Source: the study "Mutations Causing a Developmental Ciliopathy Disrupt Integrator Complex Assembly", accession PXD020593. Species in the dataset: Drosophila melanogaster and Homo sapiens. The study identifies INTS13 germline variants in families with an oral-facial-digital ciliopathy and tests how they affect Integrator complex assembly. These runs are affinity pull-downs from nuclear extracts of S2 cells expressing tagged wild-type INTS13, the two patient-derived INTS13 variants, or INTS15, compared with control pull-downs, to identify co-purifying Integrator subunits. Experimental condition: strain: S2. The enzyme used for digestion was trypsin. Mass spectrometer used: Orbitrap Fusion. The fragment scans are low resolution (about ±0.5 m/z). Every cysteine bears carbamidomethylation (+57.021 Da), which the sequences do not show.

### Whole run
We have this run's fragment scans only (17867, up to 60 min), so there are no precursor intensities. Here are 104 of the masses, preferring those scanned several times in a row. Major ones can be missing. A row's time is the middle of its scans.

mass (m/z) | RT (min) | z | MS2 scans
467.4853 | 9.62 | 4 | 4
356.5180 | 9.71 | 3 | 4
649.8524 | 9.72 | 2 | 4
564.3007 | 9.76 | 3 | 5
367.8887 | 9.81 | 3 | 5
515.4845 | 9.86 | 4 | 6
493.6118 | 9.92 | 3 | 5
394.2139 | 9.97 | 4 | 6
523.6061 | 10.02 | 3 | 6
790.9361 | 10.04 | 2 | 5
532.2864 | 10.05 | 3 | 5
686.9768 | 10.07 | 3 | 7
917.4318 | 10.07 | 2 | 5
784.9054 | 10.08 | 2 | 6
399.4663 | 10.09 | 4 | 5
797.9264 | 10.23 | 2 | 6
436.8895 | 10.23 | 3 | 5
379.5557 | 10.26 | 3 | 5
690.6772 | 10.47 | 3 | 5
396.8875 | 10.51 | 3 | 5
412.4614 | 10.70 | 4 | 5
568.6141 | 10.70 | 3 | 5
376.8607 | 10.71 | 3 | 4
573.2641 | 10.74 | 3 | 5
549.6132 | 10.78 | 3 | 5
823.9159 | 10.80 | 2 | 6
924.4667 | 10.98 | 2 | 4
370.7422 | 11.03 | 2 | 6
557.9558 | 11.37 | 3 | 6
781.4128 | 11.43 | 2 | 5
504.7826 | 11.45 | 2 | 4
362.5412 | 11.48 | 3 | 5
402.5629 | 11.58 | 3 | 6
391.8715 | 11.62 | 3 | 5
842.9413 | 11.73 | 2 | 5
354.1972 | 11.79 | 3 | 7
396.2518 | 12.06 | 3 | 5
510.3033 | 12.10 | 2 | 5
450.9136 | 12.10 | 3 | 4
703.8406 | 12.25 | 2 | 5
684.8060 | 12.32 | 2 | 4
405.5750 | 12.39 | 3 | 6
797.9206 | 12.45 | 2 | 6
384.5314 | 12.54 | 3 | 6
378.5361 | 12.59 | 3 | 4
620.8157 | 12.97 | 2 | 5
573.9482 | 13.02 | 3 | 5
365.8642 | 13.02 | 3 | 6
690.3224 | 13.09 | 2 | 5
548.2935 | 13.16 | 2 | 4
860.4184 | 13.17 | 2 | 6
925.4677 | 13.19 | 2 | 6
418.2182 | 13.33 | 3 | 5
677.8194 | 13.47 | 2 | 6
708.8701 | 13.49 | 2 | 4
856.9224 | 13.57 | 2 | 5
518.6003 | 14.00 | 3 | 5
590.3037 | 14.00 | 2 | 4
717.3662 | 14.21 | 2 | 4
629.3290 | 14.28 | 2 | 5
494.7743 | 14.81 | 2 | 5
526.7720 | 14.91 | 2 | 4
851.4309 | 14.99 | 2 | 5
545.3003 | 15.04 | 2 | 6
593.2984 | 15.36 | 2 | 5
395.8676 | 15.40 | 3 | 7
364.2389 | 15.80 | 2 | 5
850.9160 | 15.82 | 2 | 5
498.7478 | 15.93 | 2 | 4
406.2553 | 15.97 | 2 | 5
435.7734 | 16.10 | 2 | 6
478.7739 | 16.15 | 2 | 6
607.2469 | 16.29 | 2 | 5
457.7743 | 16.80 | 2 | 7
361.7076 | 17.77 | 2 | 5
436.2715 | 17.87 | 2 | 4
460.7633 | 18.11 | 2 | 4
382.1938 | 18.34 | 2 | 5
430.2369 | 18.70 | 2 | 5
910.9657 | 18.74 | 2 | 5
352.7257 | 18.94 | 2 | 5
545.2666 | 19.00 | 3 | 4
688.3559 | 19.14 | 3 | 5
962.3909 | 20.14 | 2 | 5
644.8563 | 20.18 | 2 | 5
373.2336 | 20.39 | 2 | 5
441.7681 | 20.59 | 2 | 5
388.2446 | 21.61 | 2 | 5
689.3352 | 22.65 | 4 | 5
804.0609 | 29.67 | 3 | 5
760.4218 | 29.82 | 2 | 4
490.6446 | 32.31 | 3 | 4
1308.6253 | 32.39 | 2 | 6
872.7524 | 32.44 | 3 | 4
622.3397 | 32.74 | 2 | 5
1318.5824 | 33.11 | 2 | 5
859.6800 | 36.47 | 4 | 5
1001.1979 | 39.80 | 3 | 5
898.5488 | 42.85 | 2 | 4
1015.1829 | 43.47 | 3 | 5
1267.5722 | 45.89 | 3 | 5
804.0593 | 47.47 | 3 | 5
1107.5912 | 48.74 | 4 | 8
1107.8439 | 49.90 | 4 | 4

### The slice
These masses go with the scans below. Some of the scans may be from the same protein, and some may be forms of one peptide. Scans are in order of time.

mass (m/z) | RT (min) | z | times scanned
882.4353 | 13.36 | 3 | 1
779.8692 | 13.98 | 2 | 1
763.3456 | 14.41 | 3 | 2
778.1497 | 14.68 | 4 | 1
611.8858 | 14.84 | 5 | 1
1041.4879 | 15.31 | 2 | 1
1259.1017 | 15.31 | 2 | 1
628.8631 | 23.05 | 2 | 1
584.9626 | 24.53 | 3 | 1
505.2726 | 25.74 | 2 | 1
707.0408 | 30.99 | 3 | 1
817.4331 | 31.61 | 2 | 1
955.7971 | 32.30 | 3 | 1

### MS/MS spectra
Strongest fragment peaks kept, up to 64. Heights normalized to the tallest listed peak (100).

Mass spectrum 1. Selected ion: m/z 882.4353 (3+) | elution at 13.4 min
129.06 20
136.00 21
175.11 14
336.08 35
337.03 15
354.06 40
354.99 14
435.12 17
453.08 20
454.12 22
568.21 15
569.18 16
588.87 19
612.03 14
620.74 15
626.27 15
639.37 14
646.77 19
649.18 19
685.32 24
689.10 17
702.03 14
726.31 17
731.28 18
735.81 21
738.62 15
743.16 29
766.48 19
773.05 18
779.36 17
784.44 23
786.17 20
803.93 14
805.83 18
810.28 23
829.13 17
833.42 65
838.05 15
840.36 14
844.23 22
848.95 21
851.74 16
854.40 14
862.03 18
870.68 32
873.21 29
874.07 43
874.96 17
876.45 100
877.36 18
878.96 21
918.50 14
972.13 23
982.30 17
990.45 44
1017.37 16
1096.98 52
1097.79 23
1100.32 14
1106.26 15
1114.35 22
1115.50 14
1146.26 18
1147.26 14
Best match: ESHVNVNVTPTSHEAANDTPEIRK
Confidence: strong
Explained peaks:
b3 354.06
b3 iso1 354.99
b4 453.08
b13++ 702.03
y6 743.16
b14++ 766.48
y15++ 833.42
precursor-H2O+++ 876.45
y8 972.13
y18++ 990.45
y20++ 1096.98
y10 1114.35
y21++ 1146.26

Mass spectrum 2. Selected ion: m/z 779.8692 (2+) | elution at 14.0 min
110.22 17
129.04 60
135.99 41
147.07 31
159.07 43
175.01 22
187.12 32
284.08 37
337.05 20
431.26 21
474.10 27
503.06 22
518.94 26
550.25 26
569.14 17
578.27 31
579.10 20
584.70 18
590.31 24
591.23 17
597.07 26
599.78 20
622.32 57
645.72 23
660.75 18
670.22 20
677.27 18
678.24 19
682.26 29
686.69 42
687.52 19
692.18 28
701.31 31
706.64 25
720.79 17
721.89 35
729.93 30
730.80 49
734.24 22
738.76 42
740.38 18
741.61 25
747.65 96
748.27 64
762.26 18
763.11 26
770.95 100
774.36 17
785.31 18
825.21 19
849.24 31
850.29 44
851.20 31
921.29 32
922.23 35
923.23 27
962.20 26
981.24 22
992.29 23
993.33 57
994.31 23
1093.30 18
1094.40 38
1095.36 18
Best match: SVESGHLDGVFM(ox)HK
Confidence: very strong
Explained peaks:
imm H 110.22
y1-H2O 129.04
y1 147.07
a2 159.07
b2 187.12
y2 284.08
y3 431.26
y9++ 550.25
a6 569.14
y4 578.27
b6 597.07
y11++ 622.32
y5 677.27
y12++ 686.69
b7-H2O 692.18
y6 734.24
precursor-H2O++ 770.95
b8 825.21
y7 849.24
y8 962.20
b10 981.24

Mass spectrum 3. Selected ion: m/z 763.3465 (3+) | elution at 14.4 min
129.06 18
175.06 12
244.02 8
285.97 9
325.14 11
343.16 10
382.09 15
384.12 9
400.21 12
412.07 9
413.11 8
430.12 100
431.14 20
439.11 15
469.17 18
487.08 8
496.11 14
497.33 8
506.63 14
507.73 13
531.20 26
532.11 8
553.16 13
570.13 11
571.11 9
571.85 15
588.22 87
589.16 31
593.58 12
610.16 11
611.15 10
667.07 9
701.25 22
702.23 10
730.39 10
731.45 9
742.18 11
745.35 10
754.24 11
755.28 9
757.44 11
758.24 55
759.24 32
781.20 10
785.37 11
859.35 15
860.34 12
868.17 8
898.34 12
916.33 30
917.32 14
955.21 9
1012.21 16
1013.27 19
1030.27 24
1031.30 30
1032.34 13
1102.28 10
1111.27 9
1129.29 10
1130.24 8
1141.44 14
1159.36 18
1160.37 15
Best match: GGGGGGGGGGGGGGSSGVGADGTGLGTPGTR
Confidence: very strong
Explained peaks:
y1 175.06
b5 285.97
b6 or b12++ 343.16
y4-H2O 412.07
y4 430.12
y4 iso1 431.14
b16++ 487.08
b9-H2O 496.11
b17-H2O++ 506.63
y5 531.20
y5 iso1 532.11
y6 588.22
y6 iso1 589.16
b19++ 593.58
b11-H2O 610.16
y7 701.25
y7 iso1 702.23
b13 742.18
y17++ 745.35
y8 758.24
y8 iso1 759.24
b14-H2O 781.20
b24-H2O++ 785.37
y9 859.35
b15-H2O 868.17
y10-H2O 898.34
y10 916.33
y10 iso1 917.32
b16-H2O 955.21
b17 1030.27
y11 1031.30
y11 iso1 1032.34
y12 1102.28
b18 1129.29
b18 iso1 1130.24
y13-H2O 1141.44
y13 1159.36
y13 iso1 1160.37

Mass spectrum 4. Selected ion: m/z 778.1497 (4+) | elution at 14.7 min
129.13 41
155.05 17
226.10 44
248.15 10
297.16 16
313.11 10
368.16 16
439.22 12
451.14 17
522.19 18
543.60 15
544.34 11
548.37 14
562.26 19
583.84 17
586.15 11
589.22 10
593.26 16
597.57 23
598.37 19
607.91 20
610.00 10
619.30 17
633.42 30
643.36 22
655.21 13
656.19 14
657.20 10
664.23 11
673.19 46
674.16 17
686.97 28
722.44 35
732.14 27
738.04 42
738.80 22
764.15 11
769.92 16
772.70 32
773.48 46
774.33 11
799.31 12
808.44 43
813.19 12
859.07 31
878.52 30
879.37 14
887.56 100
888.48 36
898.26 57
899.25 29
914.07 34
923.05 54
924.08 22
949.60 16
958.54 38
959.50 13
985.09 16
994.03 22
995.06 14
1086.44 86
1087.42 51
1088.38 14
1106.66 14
Best match: SKENDVPGAPGAAAAGTATASAKPGPAAATTTATK
Confidence: very strong
Explained peaks:
y1-H2O 129.13
y2 248.15
b12++ 562.26
y13++ 607.91
b14++ or y22-H2O+++ 633.42
y14++ 643.36
b6-H2O 655.21
b6-NH3 656.19
b6 673.19
b6 iso1 674.16
y15++ or y24+++ 686.97
y16++ 722.44
y26+++ 738.04
y8 or y17-H2O++ 764.15
y17++ 772.70
a8 or y18-H2O++ 799.31
y18++ 808.44
y29+++ 813.19
y19++ 859.07
y20++ 887.56
b9 898.26
b9 iso1 899.25
y21++ 923.05
y22++ 958.54
y23++ 994.03
y12 1086.44
y12 iso1 1087.42
y26++ 1106.66

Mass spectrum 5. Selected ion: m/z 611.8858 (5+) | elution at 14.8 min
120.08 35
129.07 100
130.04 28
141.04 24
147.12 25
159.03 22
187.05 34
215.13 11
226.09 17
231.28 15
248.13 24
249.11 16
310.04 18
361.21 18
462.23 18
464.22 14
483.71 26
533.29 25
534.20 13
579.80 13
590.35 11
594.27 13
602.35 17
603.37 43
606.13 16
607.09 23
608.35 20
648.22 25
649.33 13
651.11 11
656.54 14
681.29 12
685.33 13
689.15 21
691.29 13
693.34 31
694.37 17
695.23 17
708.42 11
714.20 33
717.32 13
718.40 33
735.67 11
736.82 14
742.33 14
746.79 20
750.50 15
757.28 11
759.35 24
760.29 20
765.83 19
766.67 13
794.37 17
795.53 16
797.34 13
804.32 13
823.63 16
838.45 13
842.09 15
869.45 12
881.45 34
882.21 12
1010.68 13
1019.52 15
Best match: ADVKEEDEGDNHEDEKPQASALDATLTK
Confidence: very strong
Explained peaks:
y1-H2O 129.07
y1 147.12
a2 159.03
b2 187.05
y2 248.13
y3 361.21
y4 462.23
y5 533.29
y6 648.22
y6 iso1 649.33
y20+++ 714.20
y14++ 736.82
a7 759.35
y15++ 794.37
y24+++ 881.45

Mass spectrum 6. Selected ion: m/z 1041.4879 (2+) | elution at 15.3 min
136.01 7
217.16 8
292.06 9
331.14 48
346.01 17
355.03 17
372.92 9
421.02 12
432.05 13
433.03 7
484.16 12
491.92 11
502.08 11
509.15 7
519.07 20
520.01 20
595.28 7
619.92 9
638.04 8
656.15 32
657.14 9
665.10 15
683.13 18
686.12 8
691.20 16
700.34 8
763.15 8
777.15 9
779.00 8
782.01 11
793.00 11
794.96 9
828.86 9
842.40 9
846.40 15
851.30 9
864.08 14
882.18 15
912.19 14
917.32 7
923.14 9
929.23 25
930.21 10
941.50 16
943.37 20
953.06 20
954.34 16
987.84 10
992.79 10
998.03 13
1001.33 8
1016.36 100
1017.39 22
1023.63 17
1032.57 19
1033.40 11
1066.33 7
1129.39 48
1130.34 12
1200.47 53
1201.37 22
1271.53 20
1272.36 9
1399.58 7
Best match: SSSEEYQAAISSSVHSTPSK
Confidence: very strong
Explained peaks:
imm Y 136.01
y3 331.14
b4-H2O 372.92
y4 432.05
y5-NH3 or b5-H2O 502.08
y10++ 509.15
y5 519.07
b5 520.01
y6-H2O 638.04
y6 656.15
y6 iso1 657.14
b6-H2O 665.10
b6 683.13
y14++ 700.34
y8 842.40
y16++ 846.40
b8-H2O 864.08
b8 882.18
y9-NH3 912.19
y9 929.23
y9 iso1 930.21
y18++ 954.34
y19++ 998.03
y10 1016.36
y10 iso1 1017.39
precursor-H2O++ 1032.57
b10 1066.33
y11 1129.39
y11 iso1 1130.34
y12 1200.47
y12 iso1 1201.37
y13 1271.53
y13 iso1 1272.36
y14 1399.58

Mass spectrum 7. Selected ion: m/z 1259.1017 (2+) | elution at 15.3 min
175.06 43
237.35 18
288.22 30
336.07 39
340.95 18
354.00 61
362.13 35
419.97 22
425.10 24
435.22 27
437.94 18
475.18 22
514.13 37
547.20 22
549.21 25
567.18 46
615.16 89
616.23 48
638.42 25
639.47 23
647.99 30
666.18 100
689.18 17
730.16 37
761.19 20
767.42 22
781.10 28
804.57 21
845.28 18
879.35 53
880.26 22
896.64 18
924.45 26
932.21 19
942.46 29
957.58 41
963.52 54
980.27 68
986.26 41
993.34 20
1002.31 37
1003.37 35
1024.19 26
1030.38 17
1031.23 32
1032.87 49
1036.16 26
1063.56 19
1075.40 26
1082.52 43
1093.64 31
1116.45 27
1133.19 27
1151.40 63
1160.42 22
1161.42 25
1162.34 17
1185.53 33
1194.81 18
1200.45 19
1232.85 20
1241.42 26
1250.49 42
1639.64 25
Relative to scan 1, the neutral mass is about 128.10 Da lighter. Recurring here: that scan's b3. Shifted by that mass, divided by the ion's charge: that scan's y6 to 615.16 (y5 here), y10 to 986.26 (y9 here), y20++ to 1032.87 (y19++ here), y21++ to 1082.52 (y20++ here).
Best match: ESHVNVNVTPTSHEAANDTPEIR
Confidence: very strong
Explained peaks:
y1 175.06
y2 288.22
b3-H2O 336.07
b3 354.00
a4 425.10
b4-H2O 435.22
y4 514.13
b5-H2O 549.21
b5 567.18
y5 615.16
y5 iso1 616.23
b6-H2O 647.99
b6 666.18
y6 730.16
b8 879.35
b8 iso1 880.26
b9 980.27
y9 986.26
b19++ 1002.31
y19++ 1032.87
y20++ 1082.52
y21++ 1151.40
b11-H2O 1160.42
b11-NH3 1161.42
b11-NH3 iso1 1162.34
y22++ 1194.81

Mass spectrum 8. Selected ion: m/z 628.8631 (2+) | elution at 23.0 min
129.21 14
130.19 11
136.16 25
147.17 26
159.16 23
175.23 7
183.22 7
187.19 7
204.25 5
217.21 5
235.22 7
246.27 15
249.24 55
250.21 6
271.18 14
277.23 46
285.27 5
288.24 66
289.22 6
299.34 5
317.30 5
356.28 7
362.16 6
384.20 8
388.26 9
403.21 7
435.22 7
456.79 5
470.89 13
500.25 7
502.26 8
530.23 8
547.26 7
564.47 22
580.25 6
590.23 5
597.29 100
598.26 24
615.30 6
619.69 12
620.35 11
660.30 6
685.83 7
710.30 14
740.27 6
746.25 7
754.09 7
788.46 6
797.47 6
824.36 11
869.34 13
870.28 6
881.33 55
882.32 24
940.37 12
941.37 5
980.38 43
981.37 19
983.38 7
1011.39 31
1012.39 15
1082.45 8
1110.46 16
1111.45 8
Best match: no reliable match

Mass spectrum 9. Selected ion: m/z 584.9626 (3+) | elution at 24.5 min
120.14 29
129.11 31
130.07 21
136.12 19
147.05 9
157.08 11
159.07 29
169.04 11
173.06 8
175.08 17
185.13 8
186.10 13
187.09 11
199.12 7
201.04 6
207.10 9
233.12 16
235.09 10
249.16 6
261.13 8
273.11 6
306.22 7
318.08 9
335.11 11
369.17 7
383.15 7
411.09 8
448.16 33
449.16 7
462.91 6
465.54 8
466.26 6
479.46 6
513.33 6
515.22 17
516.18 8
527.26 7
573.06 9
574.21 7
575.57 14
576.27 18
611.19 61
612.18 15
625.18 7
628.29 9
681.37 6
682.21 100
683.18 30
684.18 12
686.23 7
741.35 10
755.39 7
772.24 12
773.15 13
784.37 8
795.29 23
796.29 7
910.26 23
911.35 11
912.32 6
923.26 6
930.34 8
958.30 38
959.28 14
Best match: GQSLKEEWIAYICR
Confidence: very strong
Explained peaks:
imm Y 136.12
y1-H2O 157.08
imm W 159.07
b2-NH3 169.04
y1 175.08
b2 186.10
b3 273.11
y4++ 306.22
y2 335.11
b4-NH3 369.17
y3 448.16
y3 iso1 449.16
b9-H2O++ 527.26
y4 611.19
y4 iso1 612.18
b6-H2O 625.18
y5 682.21
y5 iso1 683.18
y11++ 741.35
b7 772.24
y12++ 784.37
y6 795.29
y6 iso1 796.29
b8 958.30
b8 iso1 959.28

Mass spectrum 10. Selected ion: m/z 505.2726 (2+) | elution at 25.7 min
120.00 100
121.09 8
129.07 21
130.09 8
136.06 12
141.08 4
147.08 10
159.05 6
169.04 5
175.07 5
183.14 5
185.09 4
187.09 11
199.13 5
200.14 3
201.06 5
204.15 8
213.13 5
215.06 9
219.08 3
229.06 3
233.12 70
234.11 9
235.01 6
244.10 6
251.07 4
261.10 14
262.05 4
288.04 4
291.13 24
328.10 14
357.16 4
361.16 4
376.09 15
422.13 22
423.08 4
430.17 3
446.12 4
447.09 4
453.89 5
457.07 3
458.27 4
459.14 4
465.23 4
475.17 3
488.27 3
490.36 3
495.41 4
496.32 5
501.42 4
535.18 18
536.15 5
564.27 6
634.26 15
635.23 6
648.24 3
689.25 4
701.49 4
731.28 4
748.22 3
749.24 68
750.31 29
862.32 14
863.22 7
Best match: FLDVLMSGK
Confidence: very strong
Explained peaks:
y1-H2O 129.07
y1 147.08
y2-NH3 187.09
y2 204.15
a2 233.12
b2 261.10
y3 291.13
b3 376.09
y4 422.13
y4 iso1 423.08
b4-H2O 457.07
b4 475.17
y5 535.18
y5 iso1 536.15
y6 634.26
y6 iso1 635.23
y7-H2O 731.28
y7 749.24
y7 iso1 750.31
y8 862.32

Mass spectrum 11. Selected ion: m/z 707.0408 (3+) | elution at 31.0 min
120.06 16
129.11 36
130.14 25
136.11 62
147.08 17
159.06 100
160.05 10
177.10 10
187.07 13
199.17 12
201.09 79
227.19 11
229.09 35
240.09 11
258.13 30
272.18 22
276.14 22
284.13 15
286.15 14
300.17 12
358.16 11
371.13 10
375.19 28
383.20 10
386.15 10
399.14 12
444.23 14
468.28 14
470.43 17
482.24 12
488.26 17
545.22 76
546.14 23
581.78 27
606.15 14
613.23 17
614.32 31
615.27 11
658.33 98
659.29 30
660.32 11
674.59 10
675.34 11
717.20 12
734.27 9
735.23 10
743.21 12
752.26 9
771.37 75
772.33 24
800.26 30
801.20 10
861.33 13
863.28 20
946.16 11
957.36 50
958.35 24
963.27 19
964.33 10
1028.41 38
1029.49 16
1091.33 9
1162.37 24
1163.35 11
Best match: DIEKQEGYQAWIIGIVEK
Confidence: very strong
Explained peaks:
y1-H2O 129.11
imm Y 136.11
y1 147.08
imm W 159.06
a2 201.09
b2 229.09
y2 276.14
b3 358.16
y3 375.19
y7++ 386.15
b8++ 482.24
y4 488.26
y5 545.22
b10++ 581.78
b5 614.32
b5 iso1 615.27
y6 658.33
y6 iso1 659.29
b11++ 674.59
b6 743.21
y7 771.37
y7 iso1 772.33
b7 800.26
b7 iso1 801.20
y16++ 946.16
y8 957.36
y8 iso1 958.35
b8 963.27
b8 iso1 964.33
y9 1028.41
y9 iso1 1029.49
b9 1091.33
b10 1162.37
b10 iso1 1163.35

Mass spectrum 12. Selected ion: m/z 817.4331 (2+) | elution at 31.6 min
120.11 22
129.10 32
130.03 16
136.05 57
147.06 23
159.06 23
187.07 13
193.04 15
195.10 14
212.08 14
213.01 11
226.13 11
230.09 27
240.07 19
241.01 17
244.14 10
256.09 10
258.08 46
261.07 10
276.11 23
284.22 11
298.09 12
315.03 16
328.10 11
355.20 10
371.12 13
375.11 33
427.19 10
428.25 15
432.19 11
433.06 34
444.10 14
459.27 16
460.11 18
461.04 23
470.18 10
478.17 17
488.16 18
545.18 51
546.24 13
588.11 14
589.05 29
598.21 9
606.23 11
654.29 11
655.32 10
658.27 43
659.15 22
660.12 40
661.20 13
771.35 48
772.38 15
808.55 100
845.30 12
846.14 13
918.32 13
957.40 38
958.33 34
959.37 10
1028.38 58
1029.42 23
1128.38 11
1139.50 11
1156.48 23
Against scan 11, this peptide measures about 485.25 Da lighter. Shared peaks include scan 11's y2, y3, y4, y5, y6, y7, y8 and y9. Shifted by that mass: that scan's b6 to 258.08 (b2 here), b7 to 315.03 (b3 here), b8 to 478.17 (b4 here), b9 to 606.23 (b5 here).
Best match: QEGYQAWIIGIVEK
Confidence: very strong
Explained peaks:
imm Y 136.05
y1 147.06
imm W 159.06
b2 258.08
y2 276.11
b3 315.03
y3 375.11
b4-H2O 460.11
b4-NH3 461.04
y4-H2O or y8-H2O++ 470.18
b4 478.17
y4 488.16
y5 545.18
y5 iso1 546.24
b5-H2O 588.11
b5-NH3 589.05
b5 606.23
y6 658.27
b6-NH3 or y11++ 660.12
y7 771.35
y7 iso1 772.38
precursor-H2O++ 808.55
b7-H2O 845.30
b7-NH3 846.14
y8 957.40
y9 1028.38
y9 iso1 1029.42
b10-H2O 1128.38
y10-NH3 1139.50
y10 1156.48

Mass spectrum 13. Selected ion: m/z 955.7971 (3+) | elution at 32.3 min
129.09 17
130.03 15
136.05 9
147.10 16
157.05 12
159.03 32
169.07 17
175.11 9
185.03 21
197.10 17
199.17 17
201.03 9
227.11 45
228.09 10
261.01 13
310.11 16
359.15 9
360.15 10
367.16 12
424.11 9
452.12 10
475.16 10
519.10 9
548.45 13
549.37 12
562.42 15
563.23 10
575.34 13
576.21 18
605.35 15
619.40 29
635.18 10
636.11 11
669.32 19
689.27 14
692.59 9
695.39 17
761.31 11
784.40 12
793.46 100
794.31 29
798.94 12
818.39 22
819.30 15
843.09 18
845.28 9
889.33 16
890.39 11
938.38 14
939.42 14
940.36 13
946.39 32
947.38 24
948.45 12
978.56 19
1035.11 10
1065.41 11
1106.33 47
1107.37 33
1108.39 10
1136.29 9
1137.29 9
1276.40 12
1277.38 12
Best match: SPPGKDDQLWLVMEYCGAGSVTDLVK
Confidence: very strong
Explained peaks:
y1-H2O 129.09
imm Y 136.05
y1 147.10
a2 157.05
imm W 159.03
b2 185.03
y3 359.15
y5 575.34
b11++ 619.40
y12++ 635.18
y7 761.31
b14++ 798.94
y8 818.39
y8 iso1 819.30
y9 889.33
y9 iso1 890.39
b9 938.38
y10 946.39
y10 iso1 947.38
y11 1106.33
y11 iso1 1107.37

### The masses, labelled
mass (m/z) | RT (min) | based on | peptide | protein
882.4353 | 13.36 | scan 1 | ESHVNVNVTPTSHEAANDTPEIRK | msn
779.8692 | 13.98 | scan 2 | SVESGHLDGVFM(ox)HK | msn
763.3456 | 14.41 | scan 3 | GGGGGGGGGGGGGGSSGVGADGTGLGTPGTR | msn
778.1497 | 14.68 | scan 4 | SKENDVPGAPGAAAAGTATASAKPGPAAATTTATK | msn
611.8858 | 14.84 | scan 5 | ADVKEEDEGDNHEDEKPQASALDATLTK | CG3817
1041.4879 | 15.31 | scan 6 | SSSEEYQAAISSSVHSTPSK | msn
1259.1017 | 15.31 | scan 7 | ESHVNVNVTPTSHEAANDTPEIR | msn
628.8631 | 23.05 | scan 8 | unassigned | -
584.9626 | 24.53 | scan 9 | GQSLKEEWIAYICR | msn
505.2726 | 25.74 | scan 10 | FLDVLMSGK | CG3817
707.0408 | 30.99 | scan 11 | DIEKQEGYQAWIIGIVEK | Sps1
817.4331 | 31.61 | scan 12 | QEGYQAWIIGIVEK | Sps1
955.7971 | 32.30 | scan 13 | SPPGKDDQLWLVMEYCGAGSVTDLVK | msn

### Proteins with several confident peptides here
- Scans 1, 2, 3, 4, 6, 7, 9 and 13: 8 peptides of non-specific serine/threonine protein kinase (msn, Q9W002). These scans cover residues 100-125, 129-142, 868-902, 963-993, 1016-1035, 1159-1182 and 1450-1463 of its 1504 residues.
- Scans 5 and 10: 2 peptides of RRP15-like protein (CG3817, Q9VFE6). These scans cover residues 93-120 and 193-201 of its 276 residues.
- Scans 11 and 12: 2 peptides of Inactive selenide, water dikinase-like protein (Sps1, O18373). These scans cover residues 361-378 of its 398 residues.